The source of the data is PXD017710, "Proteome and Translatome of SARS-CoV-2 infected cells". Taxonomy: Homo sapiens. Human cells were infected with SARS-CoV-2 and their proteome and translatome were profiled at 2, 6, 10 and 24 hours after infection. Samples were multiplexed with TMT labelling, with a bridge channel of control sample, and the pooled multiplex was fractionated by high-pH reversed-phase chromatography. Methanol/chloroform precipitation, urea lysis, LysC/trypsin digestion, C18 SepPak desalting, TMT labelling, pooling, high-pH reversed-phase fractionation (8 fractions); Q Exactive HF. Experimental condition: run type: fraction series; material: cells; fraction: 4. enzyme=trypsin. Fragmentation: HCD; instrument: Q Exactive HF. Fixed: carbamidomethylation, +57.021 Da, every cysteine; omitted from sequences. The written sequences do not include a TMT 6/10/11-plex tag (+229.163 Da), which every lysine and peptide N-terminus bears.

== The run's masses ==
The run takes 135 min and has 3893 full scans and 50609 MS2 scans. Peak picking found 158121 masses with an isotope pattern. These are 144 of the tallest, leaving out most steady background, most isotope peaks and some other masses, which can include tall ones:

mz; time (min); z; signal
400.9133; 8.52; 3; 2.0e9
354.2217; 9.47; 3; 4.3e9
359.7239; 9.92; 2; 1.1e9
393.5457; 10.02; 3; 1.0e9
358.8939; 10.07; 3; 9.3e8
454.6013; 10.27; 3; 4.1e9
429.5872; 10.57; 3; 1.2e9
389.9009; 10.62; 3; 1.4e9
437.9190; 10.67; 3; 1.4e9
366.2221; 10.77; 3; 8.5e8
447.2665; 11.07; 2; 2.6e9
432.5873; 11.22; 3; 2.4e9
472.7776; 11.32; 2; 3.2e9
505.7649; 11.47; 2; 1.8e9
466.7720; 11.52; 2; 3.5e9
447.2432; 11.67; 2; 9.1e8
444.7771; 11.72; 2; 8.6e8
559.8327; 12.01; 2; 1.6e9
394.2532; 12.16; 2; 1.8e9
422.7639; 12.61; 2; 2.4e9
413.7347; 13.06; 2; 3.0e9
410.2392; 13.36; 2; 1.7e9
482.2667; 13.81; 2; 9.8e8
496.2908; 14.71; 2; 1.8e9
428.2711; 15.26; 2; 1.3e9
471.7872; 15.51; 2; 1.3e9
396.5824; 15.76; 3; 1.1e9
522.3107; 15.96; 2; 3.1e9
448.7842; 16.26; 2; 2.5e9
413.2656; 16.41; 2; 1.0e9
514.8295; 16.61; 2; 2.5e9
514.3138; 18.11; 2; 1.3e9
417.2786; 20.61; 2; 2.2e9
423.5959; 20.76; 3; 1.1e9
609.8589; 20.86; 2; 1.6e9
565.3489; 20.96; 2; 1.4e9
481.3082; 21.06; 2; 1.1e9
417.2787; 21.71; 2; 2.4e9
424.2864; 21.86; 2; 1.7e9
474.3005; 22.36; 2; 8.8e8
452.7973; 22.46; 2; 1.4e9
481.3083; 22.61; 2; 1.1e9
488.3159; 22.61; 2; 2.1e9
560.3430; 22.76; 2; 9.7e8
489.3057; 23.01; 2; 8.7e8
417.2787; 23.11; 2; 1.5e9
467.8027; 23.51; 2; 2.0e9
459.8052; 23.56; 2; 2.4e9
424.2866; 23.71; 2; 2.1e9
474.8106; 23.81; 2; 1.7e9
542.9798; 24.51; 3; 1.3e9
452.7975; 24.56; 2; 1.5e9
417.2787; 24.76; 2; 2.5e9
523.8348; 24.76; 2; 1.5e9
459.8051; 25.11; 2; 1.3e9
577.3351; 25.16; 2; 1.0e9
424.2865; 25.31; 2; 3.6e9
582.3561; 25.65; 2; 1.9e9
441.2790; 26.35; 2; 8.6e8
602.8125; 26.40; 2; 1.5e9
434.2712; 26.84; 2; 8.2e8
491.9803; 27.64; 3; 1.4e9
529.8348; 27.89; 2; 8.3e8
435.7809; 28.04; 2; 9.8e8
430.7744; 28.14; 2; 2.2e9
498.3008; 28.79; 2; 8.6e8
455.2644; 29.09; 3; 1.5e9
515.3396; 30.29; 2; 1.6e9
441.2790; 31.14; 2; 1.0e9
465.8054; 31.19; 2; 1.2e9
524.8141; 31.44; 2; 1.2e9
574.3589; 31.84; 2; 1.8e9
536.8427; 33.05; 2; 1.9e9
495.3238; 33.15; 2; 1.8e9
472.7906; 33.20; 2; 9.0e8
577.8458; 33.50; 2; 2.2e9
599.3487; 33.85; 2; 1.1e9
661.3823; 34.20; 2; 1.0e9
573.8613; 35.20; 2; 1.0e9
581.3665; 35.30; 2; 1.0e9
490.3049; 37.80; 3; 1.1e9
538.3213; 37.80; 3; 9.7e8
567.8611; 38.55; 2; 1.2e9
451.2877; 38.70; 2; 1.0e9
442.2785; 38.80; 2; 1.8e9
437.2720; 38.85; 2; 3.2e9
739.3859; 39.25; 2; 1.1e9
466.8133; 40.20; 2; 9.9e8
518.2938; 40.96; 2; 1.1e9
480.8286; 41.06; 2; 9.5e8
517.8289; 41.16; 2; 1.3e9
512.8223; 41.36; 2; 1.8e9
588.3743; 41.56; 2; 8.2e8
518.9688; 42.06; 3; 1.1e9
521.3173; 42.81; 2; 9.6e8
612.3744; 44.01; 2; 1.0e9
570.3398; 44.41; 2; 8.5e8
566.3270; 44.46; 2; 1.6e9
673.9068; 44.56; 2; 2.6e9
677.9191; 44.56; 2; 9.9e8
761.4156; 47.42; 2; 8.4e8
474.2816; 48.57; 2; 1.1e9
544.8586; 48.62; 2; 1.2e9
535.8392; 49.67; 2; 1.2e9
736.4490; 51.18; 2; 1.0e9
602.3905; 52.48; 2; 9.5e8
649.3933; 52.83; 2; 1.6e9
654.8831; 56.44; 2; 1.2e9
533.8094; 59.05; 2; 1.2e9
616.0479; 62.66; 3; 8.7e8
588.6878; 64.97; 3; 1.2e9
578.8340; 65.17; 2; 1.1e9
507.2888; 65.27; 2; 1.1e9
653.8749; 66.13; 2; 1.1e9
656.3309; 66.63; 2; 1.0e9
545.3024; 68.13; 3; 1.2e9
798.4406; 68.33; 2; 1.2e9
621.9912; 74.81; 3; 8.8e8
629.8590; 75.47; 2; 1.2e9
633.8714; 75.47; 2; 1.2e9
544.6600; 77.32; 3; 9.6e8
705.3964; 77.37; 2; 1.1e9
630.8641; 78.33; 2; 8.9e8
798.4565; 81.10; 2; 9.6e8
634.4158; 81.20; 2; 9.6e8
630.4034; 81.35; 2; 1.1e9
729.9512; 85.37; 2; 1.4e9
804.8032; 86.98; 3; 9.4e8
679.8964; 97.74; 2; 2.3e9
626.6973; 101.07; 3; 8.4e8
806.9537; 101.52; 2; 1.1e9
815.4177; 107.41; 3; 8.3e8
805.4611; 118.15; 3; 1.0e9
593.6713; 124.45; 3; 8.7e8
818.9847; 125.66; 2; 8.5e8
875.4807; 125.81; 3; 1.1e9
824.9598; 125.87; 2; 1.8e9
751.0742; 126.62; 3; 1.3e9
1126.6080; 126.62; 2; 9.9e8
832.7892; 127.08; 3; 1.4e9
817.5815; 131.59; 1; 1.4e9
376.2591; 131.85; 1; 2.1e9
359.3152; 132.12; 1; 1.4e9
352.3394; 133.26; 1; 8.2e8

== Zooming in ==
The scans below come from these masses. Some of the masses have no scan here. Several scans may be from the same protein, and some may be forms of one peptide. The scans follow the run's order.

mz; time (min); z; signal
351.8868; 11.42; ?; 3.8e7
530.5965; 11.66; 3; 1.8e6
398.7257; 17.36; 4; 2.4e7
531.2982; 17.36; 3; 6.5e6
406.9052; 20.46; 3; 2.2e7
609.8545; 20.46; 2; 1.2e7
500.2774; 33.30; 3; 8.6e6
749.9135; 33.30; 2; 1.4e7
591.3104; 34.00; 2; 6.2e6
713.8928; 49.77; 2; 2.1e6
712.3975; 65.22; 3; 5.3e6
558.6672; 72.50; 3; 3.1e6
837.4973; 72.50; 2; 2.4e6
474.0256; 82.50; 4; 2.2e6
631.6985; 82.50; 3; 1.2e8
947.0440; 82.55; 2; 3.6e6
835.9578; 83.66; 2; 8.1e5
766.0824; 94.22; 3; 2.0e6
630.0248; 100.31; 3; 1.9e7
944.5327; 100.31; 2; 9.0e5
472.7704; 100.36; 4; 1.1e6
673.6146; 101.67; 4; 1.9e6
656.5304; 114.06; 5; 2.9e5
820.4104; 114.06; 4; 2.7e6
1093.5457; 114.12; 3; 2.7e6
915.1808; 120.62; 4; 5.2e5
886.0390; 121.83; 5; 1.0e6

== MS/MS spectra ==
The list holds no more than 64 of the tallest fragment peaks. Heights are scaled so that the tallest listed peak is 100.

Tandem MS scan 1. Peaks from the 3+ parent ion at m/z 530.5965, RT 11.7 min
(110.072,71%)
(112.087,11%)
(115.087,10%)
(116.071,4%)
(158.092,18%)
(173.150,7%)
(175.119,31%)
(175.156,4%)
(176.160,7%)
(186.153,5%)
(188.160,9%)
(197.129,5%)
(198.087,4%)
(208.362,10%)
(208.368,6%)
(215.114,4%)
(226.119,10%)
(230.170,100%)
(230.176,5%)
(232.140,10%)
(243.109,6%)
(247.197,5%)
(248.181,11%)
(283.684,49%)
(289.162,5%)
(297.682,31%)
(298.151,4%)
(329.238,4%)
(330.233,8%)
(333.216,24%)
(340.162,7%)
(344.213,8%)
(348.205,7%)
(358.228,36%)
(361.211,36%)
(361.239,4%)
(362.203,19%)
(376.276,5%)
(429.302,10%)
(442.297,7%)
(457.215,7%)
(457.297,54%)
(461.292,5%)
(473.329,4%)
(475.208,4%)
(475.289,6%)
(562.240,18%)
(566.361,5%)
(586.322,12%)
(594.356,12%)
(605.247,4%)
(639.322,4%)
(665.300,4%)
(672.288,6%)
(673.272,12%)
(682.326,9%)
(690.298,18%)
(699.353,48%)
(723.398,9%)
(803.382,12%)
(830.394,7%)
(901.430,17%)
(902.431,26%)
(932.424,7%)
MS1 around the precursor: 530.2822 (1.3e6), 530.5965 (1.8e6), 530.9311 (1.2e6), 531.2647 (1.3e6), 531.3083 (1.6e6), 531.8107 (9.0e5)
Fragment matches:
- 175.119: y1 +R
- 232.140: y2 +G
- 358.228: b1 +Q
- 457.297: b2 +V
- 594.356: b3 +H
- 297.682: b3^2+
- 723.398: b4 +E
- 362.203: b4^2+
- 158.092: y1-17
- 215.114: y2-17
- 475.208: y4-64
- 562.240: y5-64
- 690.298: y6-64
- 803.382: y7-64
- 932.424: y8-64
- 330.233: a1
- 429.302: a2
- 566.361: a3
- 110.072: imm(H)
- 112.087: imm(R-17)
- 230.170: intact tag
Top candidate: QVHEIQSCM(+15.99)GR
Estimated confidence: secure, 99%
From: Golgi SNAP receptor complex member 2 (GOSR2, O14653)

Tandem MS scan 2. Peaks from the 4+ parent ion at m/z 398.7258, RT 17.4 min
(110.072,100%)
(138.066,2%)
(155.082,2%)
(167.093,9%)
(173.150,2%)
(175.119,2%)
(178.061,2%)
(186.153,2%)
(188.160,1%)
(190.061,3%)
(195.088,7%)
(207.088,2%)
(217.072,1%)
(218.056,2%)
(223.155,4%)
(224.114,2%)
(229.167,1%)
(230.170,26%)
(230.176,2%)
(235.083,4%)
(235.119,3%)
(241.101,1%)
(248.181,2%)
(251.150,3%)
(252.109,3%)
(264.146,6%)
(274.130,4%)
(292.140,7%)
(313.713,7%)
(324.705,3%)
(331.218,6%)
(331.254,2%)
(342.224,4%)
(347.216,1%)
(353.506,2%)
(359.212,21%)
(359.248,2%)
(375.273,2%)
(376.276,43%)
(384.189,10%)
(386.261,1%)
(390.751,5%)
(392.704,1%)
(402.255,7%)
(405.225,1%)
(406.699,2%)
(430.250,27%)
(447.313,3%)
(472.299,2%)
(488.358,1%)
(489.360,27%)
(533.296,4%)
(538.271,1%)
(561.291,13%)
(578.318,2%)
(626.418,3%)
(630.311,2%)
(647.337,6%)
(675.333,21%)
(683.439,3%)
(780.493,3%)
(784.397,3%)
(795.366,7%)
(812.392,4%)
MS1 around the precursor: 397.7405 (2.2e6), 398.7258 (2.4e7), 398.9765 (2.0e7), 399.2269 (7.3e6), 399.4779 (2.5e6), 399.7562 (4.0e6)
Fragment matches:
- 376.276: y1 +K
- 489.360: y2 +L
- 626.418: y3 +H
- 313.713: y3^2+
- 683.439: y4 +G
- 342.224: y4^2+
- 780.493: y5 +P
- 390.751: y5^2+
- 359.212: b1 +E
- 430.250: b2 +A
- 561.291: b3 +M
- 675.333: b4 +N
- 812.392: b5 +H
- 406.699: b5^2+
- 359.248: y1-17
- 795.366: b5-17
- 331.218: a1
- 402.255: a2
- 533.296: a3
- 647.337: a4
- 784.397: a5
- 155.082: internal-PG
- 167.093: internal-GH-28
- 195.088: internal-GH
- 223.155: internal-HL-28
- 224.114: internal-NH-28
- 235.119: internal-HP
- 251.150: internal-HL
- 252.109: internal-NH
- 292.140: internal-HPG
- 405.225: internal-PGHL
- 110.072: imm(H)
- 230.170: intact tag
Top candidate: EAMNHPGHLK
Estimated confidence: secure, 99%
From: Dihydrofolate reductase (DHFR, P00374)

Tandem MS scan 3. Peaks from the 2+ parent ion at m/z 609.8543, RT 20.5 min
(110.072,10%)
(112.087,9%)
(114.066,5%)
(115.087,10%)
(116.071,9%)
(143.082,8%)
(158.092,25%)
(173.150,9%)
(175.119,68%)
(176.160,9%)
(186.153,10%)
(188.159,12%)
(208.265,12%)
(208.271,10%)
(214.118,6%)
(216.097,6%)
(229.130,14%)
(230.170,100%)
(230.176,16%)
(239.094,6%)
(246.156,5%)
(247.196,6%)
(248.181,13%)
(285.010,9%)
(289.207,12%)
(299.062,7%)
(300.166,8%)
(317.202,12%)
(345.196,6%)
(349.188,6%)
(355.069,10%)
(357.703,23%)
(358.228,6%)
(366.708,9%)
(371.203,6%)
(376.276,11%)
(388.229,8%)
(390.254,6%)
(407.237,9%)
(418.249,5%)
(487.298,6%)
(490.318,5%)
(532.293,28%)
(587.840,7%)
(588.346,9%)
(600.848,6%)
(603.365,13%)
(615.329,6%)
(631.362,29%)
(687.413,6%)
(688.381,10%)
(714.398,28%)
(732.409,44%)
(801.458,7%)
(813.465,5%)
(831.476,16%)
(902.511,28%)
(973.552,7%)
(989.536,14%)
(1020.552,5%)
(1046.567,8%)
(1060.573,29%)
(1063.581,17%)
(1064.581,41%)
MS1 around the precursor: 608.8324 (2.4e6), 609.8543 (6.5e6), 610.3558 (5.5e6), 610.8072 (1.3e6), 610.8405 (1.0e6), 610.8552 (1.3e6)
Fragment matches:
- 175.119: y1 +R
- 246.156: y2 +A
- 388.229: y4 +AA
- 487.298: y5 +V
- 588.346: y6 +T
- 687.413: y7 +V
- 801.458: y8 +N
- 317.202: b1 +S
- 418.249: b2 +T
- 532.293: b3 +N
- 631.362: b4 +V
- 732.409: b5 +T
- 831.476: b6 +V
- 902.511: b7 +A
- 973.552: b8 +A
- 158.092: y1-17
- 229.130: y2-17
- 300.166: y3-17
- 371.203: y4-17
- 714.398: b5-18
- 813.465: b6-18
- 289.207: a1
- 390.254: a2
- 603.365: a4
- 600.848: p-18^2+
- 115.087: internal-AA-28
- 143.082: internal-AA
- 214.118: internal-NV
- 216.097: internal-TN
- 112.087: imm(R-17)
- 230.170: intact tag
Top candidate: STNVTVAAAR
Estimated confidence: secure, 99%
From: DBIRD complex subunit ZNF326 (ZNF326, Q5BKZ1)

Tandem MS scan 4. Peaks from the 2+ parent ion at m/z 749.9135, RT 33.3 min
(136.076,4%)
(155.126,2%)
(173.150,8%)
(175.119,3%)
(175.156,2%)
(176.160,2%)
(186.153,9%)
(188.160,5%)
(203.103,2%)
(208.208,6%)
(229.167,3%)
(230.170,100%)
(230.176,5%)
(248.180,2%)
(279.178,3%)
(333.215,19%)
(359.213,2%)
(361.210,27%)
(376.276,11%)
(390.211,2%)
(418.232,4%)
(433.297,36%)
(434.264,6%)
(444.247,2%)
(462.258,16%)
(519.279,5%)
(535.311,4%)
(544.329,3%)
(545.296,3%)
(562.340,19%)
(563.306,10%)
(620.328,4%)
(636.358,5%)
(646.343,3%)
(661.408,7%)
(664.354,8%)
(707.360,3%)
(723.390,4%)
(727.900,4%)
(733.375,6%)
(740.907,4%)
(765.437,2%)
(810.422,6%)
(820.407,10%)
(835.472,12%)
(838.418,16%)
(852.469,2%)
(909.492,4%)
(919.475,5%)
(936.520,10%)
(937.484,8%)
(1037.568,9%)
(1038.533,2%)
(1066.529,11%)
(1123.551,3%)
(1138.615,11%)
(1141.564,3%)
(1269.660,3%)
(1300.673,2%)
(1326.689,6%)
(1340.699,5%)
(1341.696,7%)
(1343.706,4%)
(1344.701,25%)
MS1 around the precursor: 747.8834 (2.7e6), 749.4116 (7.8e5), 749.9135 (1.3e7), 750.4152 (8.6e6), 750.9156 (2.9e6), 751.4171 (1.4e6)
Fragment matches:
- 376.276: y1 +K
- 433.297: y2 +G
- 562.340: y3 +E
- 661.408: y4 +V
- 835.472: y6 +SS
- 936.520: y7 +T
- 1037.568: y8 +T
- 1138.615: y9 +T
- 361.210: b1 +M
- 462.258: b2 +T
- 563.306: b3 +T
- 664.354: b4 +T
- 838.418: b6 +SS
- 937.484: b7 +V
- 1066.529: b8 +E
- 1123.551: b9 +G
- 544.329: y3-18
- 444.247: b2-18
- 545.296: b3-18
- 646.343: b4-18
- 733.375: b5-18
- 820.407: b6-18
- 919.475: b7-18
- 333.215: a1
- 434.264: a2
- 535.311: a3
- 636.358: a4
- 810.422: a6
- 909.492: a7
- 1038.533: a8
- 740.907: p-18^2+
- 203.103: internal-TT
- 230.170: intact tag
Top candidate: MTTTSSVEGK
Estimated confidence: secure, 99%
From: Dihydrofolate reductase (DHFR, P00374) (or a close relative)

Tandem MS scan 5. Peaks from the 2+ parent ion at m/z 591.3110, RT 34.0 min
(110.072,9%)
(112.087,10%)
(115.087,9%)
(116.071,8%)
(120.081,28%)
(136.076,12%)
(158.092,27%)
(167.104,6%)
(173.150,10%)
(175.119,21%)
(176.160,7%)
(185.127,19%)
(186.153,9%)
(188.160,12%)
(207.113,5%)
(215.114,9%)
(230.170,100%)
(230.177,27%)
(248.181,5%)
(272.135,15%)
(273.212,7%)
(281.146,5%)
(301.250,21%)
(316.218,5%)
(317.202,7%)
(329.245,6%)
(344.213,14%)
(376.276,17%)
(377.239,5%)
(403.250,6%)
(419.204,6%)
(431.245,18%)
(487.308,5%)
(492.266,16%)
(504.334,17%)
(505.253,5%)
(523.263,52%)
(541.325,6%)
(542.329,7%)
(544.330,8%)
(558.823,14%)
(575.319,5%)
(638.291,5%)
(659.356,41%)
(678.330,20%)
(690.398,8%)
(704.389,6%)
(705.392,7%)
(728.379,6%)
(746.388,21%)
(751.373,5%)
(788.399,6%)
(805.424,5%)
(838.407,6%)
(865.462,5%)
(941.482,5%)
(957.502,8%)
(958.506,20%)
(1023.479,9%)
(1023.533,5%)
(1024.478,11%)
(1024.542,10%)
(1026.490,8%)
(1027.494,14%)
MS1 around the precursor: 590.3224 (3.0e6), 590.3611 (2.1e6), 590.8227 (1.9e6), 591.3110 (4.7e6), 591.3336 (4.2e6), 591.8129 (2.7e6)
Fragment matches:
- 175.119: y1 +R
- 523.263: y5
- 638.291: y6 +D
- 751.373: y7 +L
- 838.407: y8 +S
- 344.213: b1 +N
- 431.245: b2 +S
- 544.330: b3 +L
- 659.356: b4 +D
- 746.388: b5 +S
- 158.092: y1-17
- 215.114: y2-17
- 272.135: y3-17
- 419.204: y4-17
- 505.253: y5-18
- 728.379: b5-18
- 316.218: a1
- 403.250: a2
- 112.087: imm(R-17)
- 120.081: imm(F)
- 230.170: intact tag
Top candidate: NSLDSFGGR
Estimated confidence: secure, 99%
From: DBIRD complex subunit ZNF326 (ZNF326, Q5BKZ1)

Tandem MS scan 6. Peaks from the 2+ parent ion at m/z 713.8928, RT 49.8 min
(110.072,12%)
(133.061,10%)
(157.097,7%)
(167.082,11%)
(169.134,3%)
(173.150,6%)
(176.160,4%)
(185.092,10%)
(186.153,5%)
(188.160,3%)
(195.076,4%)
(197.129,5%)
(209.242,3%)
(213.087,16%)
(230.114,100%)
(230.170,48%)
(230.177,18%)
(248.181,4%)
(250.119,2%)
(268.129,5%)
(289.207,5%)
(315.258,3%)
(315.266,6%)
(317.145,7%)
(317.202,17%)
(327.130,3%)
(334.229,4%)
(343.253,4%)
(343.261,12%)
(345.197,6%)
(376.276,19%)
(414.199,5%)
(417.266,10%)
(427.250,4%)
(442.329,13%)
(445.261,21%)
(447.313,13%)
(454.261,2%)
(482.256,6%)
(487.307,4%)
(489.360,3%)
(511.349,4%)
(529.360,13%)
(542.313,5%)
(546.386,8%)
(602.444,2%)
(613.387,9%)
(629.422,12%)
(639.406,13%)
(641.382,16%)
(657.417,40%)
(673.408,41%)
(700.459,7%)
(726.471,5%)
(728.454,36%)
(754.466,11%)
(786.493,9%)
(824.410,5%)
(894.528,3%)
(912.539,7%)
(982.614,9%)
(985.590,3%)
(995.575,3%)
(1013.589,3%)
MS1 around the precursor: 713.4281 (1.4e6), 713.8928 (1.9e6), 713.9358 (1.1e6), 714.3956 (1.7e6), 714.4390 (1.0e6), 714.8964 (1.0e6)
Fragment matches:
- 133.061: y1 +N
- 230.114: y2 +P
- 317.145: y3 +S
- 414.199: y4 +P
- 343.253: b1 +I
- 442.329: b2 +V
- 529.360: b3 +S
- 657.417: b4 +Q
- 728.454: b5 +A
- 912.539: b7 +PS
- 1013.589: b8 +T
- 213.087: y2-17
- 511.349: b3-18
- 639.406: b4-18
- 894.528: b7-18
- 995.575: b8-18
- 315.258: a1
- 629.422: a4
- 700.459: a5
- 985.590: a8
- 230.170: intact tag
Top candidate: IVSQAPSTPSPN
Estimated confidence: secure, 99%
From: Cadherin-2 (CDH2, P19022)

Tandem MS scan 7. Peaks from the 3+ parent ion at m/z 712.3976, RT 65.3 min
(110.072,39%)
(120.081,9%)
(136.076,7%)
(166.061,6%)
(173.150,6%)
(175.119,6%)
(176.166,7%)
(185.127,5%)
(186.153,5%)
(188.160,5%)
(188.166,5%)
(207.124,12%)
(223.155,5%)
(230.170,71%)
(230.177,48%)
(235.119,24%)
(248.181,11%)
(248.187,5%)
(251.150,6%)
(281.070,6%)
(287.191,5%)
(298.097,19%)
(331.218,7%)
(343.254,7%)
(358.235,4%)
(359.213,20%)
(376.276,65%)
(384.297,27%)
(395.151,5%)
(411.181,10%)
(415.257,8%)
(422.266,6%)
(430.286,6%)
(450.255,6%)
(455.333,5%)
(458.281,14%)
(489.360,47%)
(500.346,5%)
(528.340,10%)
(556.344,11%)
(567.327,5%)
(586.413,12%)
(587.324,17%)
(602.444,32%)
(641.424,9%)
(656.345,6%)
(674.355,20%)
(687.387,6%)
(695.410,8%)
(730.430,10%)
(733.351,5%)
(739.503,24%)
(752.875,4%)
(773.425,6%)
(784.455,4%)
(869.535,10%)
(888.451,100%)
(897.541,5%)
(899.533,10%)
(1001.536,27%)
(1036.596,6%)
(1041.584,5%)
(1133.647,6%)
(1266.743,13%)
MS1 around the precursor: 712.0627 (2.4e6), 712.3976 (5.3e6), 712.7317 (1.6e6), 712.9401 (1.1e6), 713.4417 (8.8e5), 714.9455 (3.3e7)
Fragment matches:
- 376.276: y1 +K
- 489.360: y2 +I
- 602.444: y3 +L
- 739.503: y4 +H
- 899.533: y5 +C
- 1036.596: y6 +H
- 1133.647: y7 +P
- 567.327: y7^2+
- 359.213: b1 +E
- 458.281: b2 +V
- 587.324: b3 +E
- 674.355: b4 +S
- 773.425: b5 +V
- 888.451: b6 +D
- 1001.536: b7 +L
- 656.345: b4-18
- 331.218: a1
- 430.286: a2
- 207.124: internal-PH-28
- 223.155: internal-HL-28
- 235.119: internal-PH
- 251.150: internal-HL
- 298.097: internal-HC
- 395.151: internal-PHC
- 411.181: internal-CHL
- 110.072: imm(H)
- 230.170: intact tag
Top candidate: EVESVDLPHCHLIK selected as M+1
Estimated confidence: secure, 99%
From: Serum paraoxonase/arylesterase 2 (PON2, Q15165)

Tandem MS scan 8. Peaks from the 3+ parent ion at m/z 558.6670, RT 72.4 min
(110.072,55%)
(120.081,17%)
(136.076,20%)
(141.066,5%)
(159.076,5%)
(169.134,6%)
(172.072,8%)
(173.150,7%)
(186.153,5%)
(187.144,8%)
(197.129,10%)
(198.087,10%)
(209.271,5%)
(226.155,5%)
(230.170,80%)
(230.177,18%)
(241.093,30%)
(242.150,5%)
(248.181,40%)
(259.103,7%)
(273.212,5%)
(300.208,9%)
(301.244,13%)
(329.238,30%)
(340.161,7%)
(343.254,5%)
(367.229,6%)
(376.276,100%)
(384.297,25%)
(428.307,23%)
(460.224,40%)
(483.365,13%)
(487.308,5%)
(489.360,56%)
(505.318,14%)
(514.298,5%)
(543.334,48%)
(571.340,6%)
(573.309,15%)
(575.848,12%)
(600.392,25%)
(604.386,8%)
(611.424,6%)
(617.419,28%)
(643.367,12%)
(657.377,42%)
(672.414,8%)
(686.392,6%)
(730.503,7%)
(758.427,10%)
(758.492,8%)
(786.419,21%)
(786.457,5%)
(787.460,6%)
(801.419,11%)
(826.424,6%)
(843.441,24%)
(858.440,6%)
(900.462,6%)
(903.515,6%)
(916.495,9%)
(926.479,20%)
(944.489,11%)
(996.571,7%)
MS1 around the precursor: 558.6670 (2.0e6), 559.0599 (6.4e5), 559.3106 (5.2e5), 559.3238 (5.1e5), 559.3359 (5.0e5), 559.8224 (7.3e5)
Fragment matches:
- 376.276: y1 +K
- 489.360: y2 +L
- 617.419: y3 +Q
- 730.503: y4 +L
- 329.238: b1 +V
- 428.307: b2 +V
- 543.334: b3 +D
- 657.377: b4 +N
- 786.419: b5 +E
- 843.441: b6 +G
- 944.489: b7 +T
- 600.392: y3-17
- 926.479: b7-18
- 301.244: a1
- 758.427: a5
- 916.495: a7
- 141.066: internal-GT-18
- 159.076: internal-GT
- 242.150: internal-LQ
- 230.170: intact tag
Top candidate: VVDNEGTLQLK
Estimated confidence: secure, 99%
From: WD repeat-containing protein 13 (WDR13, Q9H1Z4)

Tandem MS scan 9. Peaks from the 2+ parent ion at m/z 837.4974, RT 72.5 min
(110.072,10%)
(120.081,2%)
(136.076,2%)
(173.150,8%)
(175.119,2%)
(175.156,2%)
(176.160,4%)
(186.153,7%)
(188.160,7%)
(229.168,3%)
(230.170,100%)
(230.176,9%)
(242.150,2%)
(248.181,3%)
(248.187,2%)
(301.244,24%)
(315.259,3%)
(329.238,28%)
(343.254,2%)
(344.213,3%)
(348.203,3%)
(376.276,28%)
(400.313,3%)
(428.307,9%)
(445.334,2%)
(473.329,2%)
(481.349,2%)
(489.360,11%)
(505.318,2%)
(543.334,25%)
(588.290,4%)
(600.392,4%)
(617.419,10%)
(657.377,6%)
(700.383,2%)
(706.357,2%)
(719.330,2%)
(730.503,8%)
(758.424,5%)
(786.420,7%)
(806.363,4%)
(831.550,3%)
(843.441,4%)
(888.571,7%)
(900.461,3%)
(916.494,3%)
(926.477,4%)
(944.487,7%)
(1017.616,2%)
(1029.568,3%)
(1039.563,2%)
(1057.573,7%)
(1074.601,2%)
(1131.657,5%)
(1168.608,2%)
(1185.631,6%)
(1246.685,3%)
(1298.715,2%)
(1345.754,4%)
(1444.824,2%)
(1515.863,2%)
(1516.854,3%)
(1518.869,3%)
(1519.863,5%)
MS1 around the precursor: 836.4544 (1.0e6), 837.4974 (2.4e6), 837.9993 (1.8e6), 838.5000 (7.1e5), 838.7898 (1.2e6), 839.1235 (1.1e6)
Same neutral mass as scan 8, at another charge and at about the same time. Recurring here: scan 8's b4, b5, b6, b7, y1, y2, y3 and y4.
Fragment matches:
- 376.276: y1 +K
- 489.360: y2 +L
- 617.419: y3 +Q
- 730.503: y4 +L
- 831.550: y5 +T
- 888.571: y6 +G
- 1017.616: y7 +E
- 1131.657: y8 +N
- 1246.685: y9 +D
- 1345.754: y10 +V
- 329.238: b1 +V
- 428.307: b2 +V
- 543.334: b3 +D
- 657.377: b4 +N
- 786.420: b5 +E
- 843.441: b6 +G
- 944.487: b7 +T
- 1057.573: b8 +L
- 1185.631: b9 +Q
- 1298.715: b10 +L
- 600.392: y3-17
- 926.477: b7-18
- 1039.563: b8-18
- 1168.608: b9-17
- 301.244: a1
- 400.313: a2
- 758.424: a5
- 916.494: a7
- 242.150: internal-LQ
- 230.170: intact tag
Top candidate: VVDNEGTLQLK
Estimated confidence: secure, 99%
From: WD repeat-containing protein 13 (WDR13, Q9H1Z4)

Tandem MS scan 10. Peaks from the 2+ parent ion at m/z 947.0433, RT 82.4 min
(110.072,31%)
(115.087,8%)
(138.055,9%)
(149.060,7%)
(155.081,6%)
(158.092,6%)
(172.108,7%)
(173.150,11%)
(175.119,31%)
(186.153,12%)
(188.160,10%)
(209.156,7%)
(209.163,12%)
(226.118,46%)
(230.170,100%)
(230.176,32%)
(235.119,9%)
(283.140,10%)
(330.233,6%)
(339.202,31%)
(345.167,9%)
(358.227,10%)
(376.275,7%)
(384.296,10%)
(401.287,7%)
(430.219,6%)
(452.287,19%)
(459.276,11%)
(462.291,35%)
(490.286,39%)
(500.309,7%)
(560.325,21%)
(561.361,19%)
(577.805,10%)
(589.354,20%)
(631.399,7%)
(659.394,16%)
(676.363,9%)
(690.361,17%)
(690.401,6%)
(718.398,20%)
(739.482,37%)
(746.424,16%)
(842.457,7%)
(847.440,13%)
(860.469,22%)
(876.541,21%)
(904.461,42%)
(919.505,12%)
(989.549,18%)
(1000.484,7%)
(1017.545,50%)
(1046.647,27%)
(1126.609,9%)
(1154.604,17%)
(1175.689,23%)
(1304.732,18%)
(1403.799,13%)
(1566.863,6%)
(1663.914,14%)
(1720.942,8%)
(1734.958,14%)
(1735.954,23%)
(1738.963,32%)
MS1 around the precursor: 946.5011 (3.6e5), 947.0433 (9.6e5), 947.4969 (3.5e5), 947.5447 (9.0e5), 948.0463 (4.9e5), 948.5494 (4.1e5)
Fragment matches:
- 175.119: y1 +R
- 401.287: y3 +II
- 739.482: y6 +PQI
- 876.541: y7 +H
- 1046.647: y9 +GL
- 1175.689: y10 +E
- 1304.732: y11 +E
- 1403.799: y12 +V
- 1566.863: y13 +Y
- 490.286: b2 +PY
- 589.354: b3 +V
- 718.398: b4 +E
- 847.440: b5 +E
- 904.461: b6 +G
- 1017.545: b7 +L
- 1154.604: b8 +H
- 577.805: b8^2+
- 690.361: b10^2+ +PQ
- 158.092: y1-17
- 462.291: a2
- 561.361: a3
- 690.401: a4
- 989.549: a7
- 1126.609: a8
- 226.118: internal-PQ
- 235.119: internal-HP
- 339.202: internal-PQI
- 452.287: internal-PQII
- 110.072: imm(H)
- 230.170: intact tag
Top candidate: PYVEEGLHPQIIIR
Estimated confidence: secure, 99%
From: T-complex protein 1 subunit eta (CCT7, Q99832)

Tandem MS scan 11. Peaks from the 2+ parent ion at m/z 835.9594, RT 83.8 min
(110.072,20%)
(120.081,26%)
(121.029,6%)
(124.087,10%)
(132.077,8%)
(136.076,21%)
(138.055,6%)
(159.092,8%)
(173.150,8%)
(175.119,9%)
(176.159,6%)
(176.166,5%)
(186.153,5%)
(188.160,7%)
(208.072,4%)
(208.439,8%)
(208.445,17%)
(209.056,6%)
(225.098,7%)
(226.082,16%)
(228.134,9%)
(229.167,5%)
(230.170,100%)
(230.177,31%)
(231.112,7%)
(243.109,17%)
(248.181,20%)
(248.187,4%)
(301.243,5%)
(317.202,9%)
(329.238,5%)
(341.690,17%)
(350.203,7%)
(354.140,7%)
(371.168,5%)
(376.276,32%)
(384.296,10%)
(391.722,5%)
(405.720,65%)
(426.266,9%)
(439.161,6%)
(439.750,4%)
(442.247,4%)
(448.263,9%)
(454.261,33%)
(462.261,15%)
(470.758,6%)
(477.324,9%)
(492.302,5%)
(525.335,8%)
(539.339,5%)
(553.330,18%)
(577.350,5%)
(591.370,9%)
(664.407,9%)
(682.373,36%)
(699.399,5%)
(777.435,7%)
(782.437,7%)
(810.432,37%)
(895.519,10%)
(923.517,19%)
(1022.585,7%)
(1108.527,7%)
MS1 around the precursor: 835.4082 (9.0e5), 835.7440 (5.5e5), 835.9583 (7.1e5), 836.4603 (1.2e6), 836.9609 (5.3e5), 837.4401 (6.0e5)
Fragment matches:
- 317.202: b1 +S
- 454.261: b2 +H
- 553.330: b3 +V
- 682.373: b4 +E
- 810.432: b5 +Q
- 923.517: b6 +L
- 462.261: b6^2+
- 1022.585: b7 +V
- 426.266: a2
- 525.335: a3
- 782.437: a5
- 895.519: a6
- 371.168: internal-QNQ
- 110.072: imm(H)
- 120.081: imm(F)
- 230.170: intact tag
Top candidate: SHVEQLVQNQFI
Estimated confidence: favoured, 70%
From: Threonine synthase-like 1 (THNSL1, Q8IYQ7), if the peptide is right

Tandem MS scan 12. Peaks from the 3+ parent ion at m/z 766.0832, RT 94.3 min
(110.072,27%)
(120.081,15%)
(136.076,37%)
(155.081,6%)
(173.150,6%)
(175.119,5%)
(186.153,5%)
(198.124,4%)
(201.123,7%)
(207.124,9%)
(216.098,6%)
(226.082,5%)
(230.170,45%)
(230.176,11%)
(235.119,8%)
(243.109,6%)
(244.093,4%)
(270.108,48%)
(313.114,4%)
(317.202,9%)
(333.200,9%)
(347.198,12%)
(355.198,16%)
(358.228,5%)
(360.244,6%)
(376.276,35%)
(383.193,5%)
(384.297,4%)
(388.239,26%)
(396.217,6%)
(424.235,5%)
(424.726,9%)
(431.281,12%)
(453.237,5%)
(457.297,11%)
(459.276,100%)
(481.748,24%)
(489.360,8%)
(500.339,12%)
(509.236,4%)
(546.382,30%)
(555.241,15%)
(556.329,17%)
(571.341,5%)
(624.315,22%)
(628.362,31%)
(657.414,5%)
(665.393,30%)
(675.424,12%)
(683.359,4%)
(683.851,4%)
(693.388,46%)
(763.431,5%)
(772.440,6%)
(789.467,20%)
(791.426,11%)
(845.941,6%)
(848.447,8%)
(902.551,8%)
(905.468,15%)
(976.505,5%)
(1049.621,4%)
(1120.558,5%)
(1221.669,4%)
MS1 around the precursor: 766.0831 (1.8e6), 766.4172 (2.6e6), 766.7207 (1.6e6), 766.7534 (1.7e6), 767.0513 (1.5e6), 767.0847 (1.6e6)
Fragment matches:
- 376.276: y1 +K
- 489.360: y2 +L
- 546.382: y3 +G
- 675.424: y4 +E
- 789.467: y5 +N
- 902.551: y6 +I
- 1049.621: y7 +F
- 1221.669: y9 +GD
- 317.202: b1 +S
- 388.239: b2 +A
- 459.276: b3 +A
- 556.329: b4 +P
- 693.388: b5 +H
- 347.198: b5^2+
- 424.235: b7^2+ +PG
- 481.748: b8^2+ +D
- 624.315: b11^2+ +IGD
- 657.414: y4-18
- 360.244: a2
- 431.281: a3
- 665.393: a5
- 155.081: internal-PG
- 207.124: internal-PH-28
- 216.098: internal-NE-28
- 226.082: internal-NE-18
- 235.119: internal-PH
- 244.093: internal-NE
- 270.108: internal-PGD
- 383.193: internal-PGDI
- 555.241: internal-PGDIGD
- 110.072: imm(H)
- 120.081: imm(F)
- 230.170: intact tag
Top candidate: SAAPHPGDIGDFINEGLK
Estimated confidence: secure, 99%
From: Cadherin-2 (CDH2, P19022)

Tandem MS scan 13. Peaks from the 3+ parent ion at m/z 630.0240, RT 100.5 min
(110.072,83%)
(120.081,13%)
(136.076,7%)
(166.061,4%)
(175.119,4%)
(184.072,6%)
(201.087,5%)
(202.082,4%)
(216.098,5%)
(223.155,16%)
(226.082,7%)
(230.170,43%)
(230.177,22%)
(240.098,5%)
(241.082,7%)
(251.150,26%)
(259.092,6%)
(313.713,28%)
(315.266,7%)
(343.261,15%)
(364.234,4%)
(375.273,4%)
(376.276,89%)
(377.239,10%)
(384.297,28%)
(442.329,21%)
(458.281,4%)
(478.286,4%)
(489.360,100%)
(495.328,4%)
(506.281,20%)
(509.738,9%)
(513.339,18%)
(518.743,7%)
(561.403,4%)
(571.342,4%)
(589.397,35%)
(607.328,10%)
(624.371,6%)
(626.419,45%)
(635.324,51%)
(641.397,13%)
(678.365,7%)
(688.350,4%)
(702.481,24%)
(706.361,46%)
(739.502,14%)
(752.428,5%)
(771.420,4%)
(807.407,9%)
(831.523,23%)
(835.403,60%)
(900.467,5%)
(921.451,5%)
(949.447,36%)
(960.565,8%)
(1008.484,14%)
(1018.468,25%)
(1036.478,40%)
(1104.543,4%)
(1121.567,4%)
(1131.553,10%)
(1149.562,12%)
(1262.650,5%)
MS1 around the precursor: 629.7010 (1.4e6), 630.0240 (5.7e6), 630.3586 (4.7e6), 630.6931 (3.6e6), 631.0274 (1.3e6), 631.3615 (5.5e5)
Fragment matches:
- 376.276: y1 +K
- 489.360: y2 +L
- 626.419: y3 +H
- 313.713: y3^2+
- 739.502: y4 +L
- 377.239: b1 +F
- 506.281: b2 +E
- 635.324: b3 +E
- 706.361: b4 +A
- 835.403: b5 +E
- 949.447: b6 +N
- 1036.478: b7 +S
- 1149.562: b8 +L
- 1262.650: b9 +L
- 688.350: b4-18
- 1018.468: b7-18
- 1131.553: b8-18
- 478.286: a2
- 607.328: a3
- 678.365: a4
- 807.407: a5
- 921.451: a6
- 1008.484: a7
- 1121.567: a8
- 184.072: internal-NS-18
- 201.087: internal-EA
- 202.082: internal-NS
- 223.155: internal-LH-28
- 241.082: internal-EE-18
- 251.150: internal-LH
- 259.092: internal-EE
- 364.234: internal-LLH
- 110.072: imm(H)
- 120.081: imm(F)
- 230.170: intact tag
Top candidate: FEEAENSLLHLK
Estimated confidence: secure, 99%
From: Serum paraoxonase/arylesterase 2 (PON2, Q15165)

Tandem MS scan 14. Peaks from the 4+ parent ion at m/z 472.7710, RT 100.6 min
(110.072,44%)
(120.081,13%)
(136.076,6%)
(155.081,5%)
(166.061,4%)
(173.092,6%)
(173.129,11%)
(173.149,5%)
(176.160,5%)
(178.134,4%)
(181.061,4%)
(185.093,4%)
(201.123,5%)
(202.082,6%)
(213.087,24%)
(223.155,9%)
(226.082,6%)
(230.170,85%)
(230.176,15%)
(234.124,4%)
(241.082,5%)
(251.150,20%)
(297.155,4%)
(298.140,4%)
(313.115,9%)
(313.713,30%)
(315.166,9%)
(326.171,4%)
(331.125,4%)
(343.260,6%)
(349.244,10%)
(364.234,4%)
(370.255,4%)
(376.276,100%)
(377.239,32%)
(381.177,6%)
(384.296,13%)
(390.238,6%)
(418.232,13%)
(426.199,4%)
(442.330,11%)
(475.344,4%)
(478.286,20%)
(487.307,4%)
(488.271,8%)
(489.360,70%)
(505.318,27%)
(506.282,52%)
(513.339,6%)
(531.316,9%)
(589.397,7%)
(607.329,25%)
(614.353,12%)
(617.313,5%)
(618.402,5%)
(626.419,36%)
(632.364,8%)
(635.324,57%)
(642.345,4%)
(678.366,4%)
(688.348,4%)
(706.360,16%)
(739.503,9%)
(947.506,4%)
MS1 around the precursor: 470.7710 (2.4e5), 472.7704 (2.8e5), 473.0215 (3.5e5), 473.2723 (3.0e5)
The same neutral mass as scan 13, in a different charge state and at about the same time. Recurring here: scan 13's b2, b3, b4, y1, y2, y3, y3^2+ and y4.
Fragment matches:
- 376.276: y1 +K
- 489.360: y2 +L
- 626.419: y3 +H
- 313.713: y3^2+
- 739.503: y4 +L
- 370.255: y4^2+
- 377.239: b1 +F
- 506.282: b2 +E
- 635.324: b3 +E
- 706.360: b4 +A
- 488.271: b2-18
- 617.313: b3-18
- 688.348: b4-18
- 349.244: a1
- 478.286: a2
- 607.329: a3
- 678.366: a4
- 173.129: internal-SL-28
- 201.123: internal-SL
- 202.082: internal-NS
- 223.155: internal-LH-28
- 251.150: internal-LH
- 297.155: internal-NSL-18
- 313.115: internal-ENS-18
- 315.166: internal-NSL
- 331.125: internal-ENS
- 364.234: internal-LLH
- 110.072: imm(H)
- 120.081: imm(F)
- 230.170: intact tag
Top candidate: FEEAENSLLHLK
Estimated confidence: secure, 99%
From: Serum paraoxonase/arylesterase 2 (PON2, Q15165)

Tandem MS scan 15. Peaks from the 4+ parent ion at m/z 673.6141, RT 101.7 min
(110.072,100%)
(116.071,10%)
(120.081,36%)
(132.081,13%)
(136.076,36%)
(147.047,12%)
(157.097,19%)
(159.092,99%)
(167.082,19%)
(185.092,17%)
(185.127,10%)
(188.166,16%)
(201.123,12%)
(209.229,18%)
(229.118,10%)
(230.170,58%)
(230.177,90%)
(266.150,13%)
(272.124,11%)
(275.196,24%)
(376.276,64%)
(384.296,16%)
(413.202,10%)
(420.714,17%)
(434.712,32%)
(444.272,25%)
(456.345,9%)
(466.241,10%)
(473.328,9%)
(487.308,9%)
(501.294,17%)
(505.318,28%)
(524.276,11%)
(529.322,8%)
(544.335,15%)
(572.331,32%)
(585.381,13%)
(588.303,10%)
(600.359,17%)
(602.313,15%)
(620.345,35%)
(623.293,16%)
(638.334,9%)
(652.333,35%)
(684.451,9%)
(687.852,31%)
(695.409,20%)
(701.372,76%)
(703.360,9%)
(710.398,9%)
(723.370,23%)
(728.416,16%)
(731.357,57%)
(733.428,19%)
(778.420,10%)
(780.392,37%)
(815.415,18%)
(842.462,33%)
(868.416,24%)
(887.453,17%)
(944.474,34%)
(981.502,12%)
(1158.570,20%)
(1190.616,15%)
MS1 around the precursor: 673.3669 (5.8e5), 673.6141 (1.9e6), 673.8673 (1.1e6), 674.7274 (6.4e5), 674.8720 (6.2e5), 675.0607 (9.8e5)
Fragment matches:
- 376.276: y1 +K
- 505.318: y2 +E
- 620.345: y3 +D
- 733.428: y4 +I
- 778.420: y18^3+
- 524.276: b6^2+
- 588.303: b7^2+ +Q
- 652.333: b8^2+ +Q
- 687.852: b9^2+ +A
- 723.370: b10^2+ +A
- 780.392: b11^2+ +N
- 887.453: b13^2+ +LT
- 487.308: y2-18
- 501.294: y7-17^2+
- 1158.570: b7-17
- 120.081: imm(F)
- 230.170: intact tag
Top candidate: QREEFQQQAANLTAIIDEK selected as M+1
Estimated confidence: favoured, 65%
Also possible: QREEFQQQAAN(+0.98)LTAIIDEK (outside chance, 25%)
From: Golgin subfamily A member 1 (GOLGA1, Q92805)

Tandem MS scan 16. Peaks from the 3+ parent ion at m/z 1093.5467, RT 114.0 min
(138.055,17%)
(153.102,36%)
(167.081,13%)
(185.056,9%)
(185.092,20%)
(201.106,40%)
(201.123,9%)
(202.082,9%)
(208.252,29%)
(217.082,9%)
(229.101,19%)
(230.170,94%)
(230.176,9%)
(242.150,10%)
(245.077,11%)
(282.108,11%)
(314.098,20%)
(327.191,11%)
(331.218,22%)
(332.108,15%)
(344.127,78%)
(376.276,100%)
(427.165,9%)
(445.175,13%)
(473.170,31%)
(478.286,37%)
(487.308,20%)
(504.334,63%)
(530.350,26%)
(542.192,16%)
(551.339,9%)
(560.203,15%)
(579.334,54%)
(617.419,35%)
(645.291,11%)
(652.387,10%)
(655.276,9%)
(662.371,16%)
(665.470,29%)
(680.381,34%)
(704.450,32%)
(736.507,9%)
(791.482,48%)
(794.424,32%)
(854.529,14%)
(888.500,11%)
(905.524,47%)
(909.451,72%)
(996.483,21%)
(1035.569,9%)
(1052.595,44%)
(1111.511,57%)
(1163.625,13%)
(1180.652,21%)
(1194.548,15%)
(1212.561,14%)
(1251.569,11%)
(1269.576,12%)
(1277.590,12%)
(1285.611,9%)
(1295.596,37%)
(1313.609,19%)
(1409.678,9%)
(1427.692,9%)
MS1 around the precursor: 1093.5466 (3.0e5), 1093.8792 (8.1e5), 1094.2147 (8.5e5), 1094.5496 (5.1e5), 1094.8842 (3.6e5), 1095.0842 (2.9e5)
Fragment matches:
- 376.276: y1 +K
- 504.334: y2 +Q
- 617.419: y3 +L
- 704.450: y4 +S
- 791.482: y5 +S
- 905.524: y6 +N
- 1052.595: y7 +F
- 1180.652: y8 +Q
- 331.218: b1 +T
- 478.286: b2 +F
- 579.334: b3 +T
- 680.381: b4 +T
- 794.424: b5 +N
- 909.451: b6 +D
- 996.483: b7 +S
- 1111.511: b8 +D
- 1212.561: b9 +T
- 1313.609: b10 +T
- 487.308: y2-17
- 888.500: y6-17
- 1035.569: y7-17
- 1163.625: y8-17
- 662.371: b4-18
- 1194.548: b9-18
- 1295.596: b10-18
- 551.339: a3
- 652.387: a4
- 1285.611: a10
- 201.106: internal-PM-28
- 201.123: internal-SL
- 202.082: internal-NS
- 217.082: internal-DT
- 229.101: internal-PM
- 242.150: internal-LQ
- 245.077: internal-DE
- 314.098: internal-DES-18
- 332.108: internal-DES
- 344.127: internal-PMD
- 473.170: internal-PMDE
- 560.203: internal-PMDES
- 230.170: intact tag
Top candidate: TFTTNDSDTTIPMDESLQFNSSLQK
Estimated confidence: secure, 99%
From: Golgi SNAP receptor complex member 2 (GOSR2, O14653)

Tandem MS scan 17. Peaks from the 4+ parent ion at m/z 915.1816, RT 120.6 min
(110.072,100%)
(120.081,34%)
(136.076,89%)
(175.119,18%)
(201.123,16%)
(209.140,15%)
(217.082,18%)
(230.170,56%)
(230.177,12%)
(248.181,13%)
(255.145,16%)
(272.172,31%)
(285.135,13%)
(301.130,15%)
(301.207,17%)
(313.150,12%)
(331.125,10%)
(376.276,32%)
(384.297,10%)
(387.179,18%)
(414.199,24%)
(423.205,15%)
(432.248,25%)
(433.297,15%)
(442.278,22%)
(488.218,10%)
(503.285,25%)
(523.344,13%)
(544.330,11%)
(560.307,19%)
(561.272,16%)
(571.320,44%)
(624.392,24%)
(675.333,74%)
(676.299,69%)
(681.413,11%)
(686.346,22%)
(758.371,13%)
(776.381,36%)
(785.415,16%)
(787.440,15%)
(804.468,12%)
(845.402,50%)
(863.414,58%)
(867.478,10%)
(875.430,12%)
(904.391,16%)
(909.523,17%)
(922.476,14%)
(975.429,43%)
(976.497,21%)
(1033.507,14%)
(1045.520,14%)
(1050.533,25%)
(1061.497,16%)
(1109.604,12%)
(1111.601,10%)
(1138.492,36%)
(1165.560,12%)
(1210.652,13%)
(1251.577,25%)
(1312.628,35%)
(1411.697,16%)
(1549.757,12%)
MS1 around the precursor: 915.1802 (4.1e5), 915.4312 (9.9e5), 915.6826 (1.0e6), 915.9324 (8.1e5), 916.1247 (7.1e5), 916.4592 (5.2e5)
Fragment matches:
- 175.119: y1 +R
- 272.172: y2 +P
- 442.278: y4 +AV
- 571.320: y5 +E
- 686.346: y6 +D
- 785.415: y7 +V
- 922.476: y8 +H
- 1050.533: y9 +Q
- 1165.560: y10 +D
- 1312.628: y11 +F
- 1411.697: y12 +V
- 301.207: b1 +A
- 432.248: b2 +M
- 503.285: b3 +A
- 560.307: b4 +G
- 675.333: b5 +D
- 776.381: b6 +T
- 863.414: b7 +S
- 976.497: b8 +L
- 255.145: y2-17
- 1033.507: y9-17
- 758.371: b6-18
- 845.402: b7-18
- 1045.520: b9-18
- 201.123: internal-SL
- 217.082: internal-DT
- 301.130: internal-YH
- 331.125: internal-SEN
- 110.072: imm(H)
- 120.081: imm(F)
- 136.076: imm(Y)
- 230.170: intact tag
Top candidate: AMAGDTSLSENYAFAGMYHVFDQHVDEAVPR
Estimated confidence: secure, 99%
From: WD repeat-containing protein 13 (WDR13, Q9H1Z4)
Further peaks fit a co-eluting peptide: ESDDPMAYIHFTAEGEVTFK [z=3] - y1 376.276, y2 523.344, b3 561.272, y3 624.392, b4 676.299, b6 904.391, y6 909.523, b7 975.429, y8 1109.604, b8 1138.492, y9 1210.652, b9 1251.577

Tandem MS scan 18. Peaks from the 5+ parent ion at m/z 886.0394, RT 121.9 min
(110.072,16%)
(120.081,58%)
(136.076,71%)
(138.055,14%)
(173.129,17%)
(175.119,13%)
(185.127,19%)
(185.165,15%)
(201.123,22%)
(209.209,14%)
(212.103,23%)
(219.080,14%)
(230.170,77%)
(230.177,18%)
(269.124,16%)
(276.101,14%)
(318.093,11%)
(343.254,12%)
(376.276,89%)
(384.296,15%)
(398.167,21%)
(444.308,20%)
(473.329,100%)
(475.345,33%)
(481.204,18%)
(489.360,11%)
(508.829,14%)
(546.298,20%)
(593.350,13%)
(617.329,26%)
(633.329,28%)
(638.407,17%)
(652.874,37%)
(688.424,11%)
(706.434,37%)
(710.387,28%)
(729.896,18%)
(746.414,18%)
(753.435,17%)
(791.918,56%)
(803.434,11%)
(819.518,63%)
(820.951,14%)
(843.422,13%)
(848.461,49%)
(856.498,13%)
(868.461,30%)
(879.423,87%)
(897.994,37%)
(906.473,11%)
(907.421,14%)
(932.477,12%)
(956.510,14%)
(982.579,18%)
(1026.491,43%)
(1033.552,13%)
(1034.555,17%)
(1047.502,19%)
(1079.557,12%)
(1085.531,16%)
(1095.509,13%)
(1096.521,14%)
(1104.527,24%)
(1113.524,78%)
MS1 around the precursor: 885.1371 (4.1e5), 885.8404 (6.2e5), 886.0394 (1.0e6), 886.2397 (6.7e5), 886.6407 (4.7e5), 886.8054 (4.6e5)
Fragment matches:
- 376.276: y1 +K
- 473.329: y2 +P
- 444.308: y4^2+ +GK
- 508.829: y5^2+ +E
- 652.874: y7^2+ +CQ
- 710.387: y8^2+ +D
- 791.918: y9^2+ +Y
- 848.461: y10^2+ +L
- 897.994: y11^2+ +V
- 343.254: b1 +I
- 617.329: b3 +NC
- 879.423: b5 +FD
- 1026.491: b6 +F
- 1113.524: b7 +S
- 1095.509: b7-18
- 1085.531: a7
- 173.129: internal-TV-28
- 201.123: internal-TV
- 212.103: internal-PN
- 269.124: internal-PNG
- 318.093: internal-SDD
- 398.167: internal-PNGE
- 120.081: imm(F)
- 136.076: imm(Y)
- 230.170: intact tag
- 1096.521: b7-18 13C
Top candidate: INCFDFSPNGETVISSSDDDSIVLYDCQEGKPK selected as M+2
Estimated confidence: probable, 85%
From: WD repeat-containing protein 82 (WDR82, Q6UXN9)

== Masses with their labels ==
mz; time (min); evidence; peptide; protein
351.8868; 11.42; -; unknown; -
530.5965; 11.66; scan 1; QVHEIQSCM(+15.99)GR; GOSR2
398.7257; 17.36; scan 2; EAMNHPGHLK; DHFR
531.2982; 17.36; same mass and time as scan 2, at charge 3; EAMNHPGHLK; DHFR
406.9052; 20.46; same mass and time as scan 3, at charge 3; STNVTVAAAR; ZNF326
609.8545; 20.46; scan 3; STNVTVAAAR; ZNF326
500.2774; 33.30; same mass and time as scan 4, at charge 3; MTTTSSVEGK; DHFR (or a close relative)
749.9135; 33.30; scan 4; MTTTSSVEGK; DHFR (or a close relative)
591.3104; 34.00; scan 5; NSLDSFGGR; ZNF326
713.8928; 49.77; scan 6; IVSQAPSTPSPN; CDH2
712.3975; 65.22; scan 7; EVESVDLPHCHLIK selected as M+1; PON2
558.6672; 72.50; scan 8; VVDNEGTLQLK; WDR13
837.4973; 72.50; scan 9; VVDNEGTLQLK; WDR13
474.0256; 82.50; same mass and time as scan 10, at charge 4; PYVEEGLHPQIIIR; CCT7
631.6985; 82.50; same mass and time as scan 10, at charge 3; PYVEEGLHPQIIIR; CCT7
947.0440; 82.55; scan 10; PYVEEGLHPQIIIR; CCT7
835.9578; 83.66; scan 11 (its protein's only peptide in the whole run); SHVEQLVQNQFI (uncertain); THNSL1, if the peptide is right (rests on one peptide)
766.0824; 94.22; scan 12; SAAPHPGDIGDFINEGLK; CDH2
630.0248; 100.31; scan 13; FEEAENSLLHLK; PON2
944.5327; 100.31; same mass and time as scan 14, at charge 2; FEEAENSLLHLK; PON2
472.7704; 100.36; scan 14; FEEAENSLLHLK; PON2
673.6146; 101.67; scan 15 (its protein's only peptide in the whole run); QREEFQQQAANLTAIIDEK selected as M+1 (uncertain); GOLGA1 (rests on one peptide)
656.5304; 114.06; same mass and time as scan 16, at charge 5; TFTTNDSDTTIPMDESLQFNSSLQK; GOSR2
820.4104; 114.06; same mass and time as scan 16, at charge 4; TFTTNDSDTTIPMDESLQFNSSLQK; GOSR2
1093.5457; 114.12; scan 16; TFTTNDSDTTIPMDESLQFNSSLQK; GOSR2
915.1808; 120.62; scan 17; AMAGDTSLSENYAFAGMYHVFDQHVDEAVPR; WDR13
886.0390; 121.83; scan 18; INCFDFSPNGETVISSSDDDSIVLYDCQEGKPK selected as M+2; WDR82

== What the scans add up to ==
- Scans 1 and 16: 2 peptides of Golgi SNAP receptor complex member 2 (GOSR2, O14653). These scans cover residues 11-21 and 108-132 of its 212 residues.
- Scans 2 and 4: 2 peptides of Dihydrofolate reductase (DHFR, P00374). These scans cover residues 38-47 and 124-133 of its 187 residues. 1 of the peptides could also come from a close relative.
- Scans 3 and 5: 2 peptides of DBIRD complex subunit ZNF326 (ZNF326, Q5BKZ1). These scans cover residues 117-125 and 226-235 of its 582 residues.
- Scans 6 and 12: 2 peptides of Cadherin-2 (CDH2, P19022). These scans cover residues 308-319 and 824-841 of its 906 residues.
- Scans 7, 13 and 14: 2 peptides of Serum paraoxonase/arylesterase 2 (PON2, Q15165). These scans cover residues 33-46 and 145-156 of its 354 residues.
- Scans 8, 9 and 17: 2 peptides of WD repeat-containing protein 13 (WDR13, Q9H1Z4). These scans cover residues 147-177 and 386-396 of its 485 residues.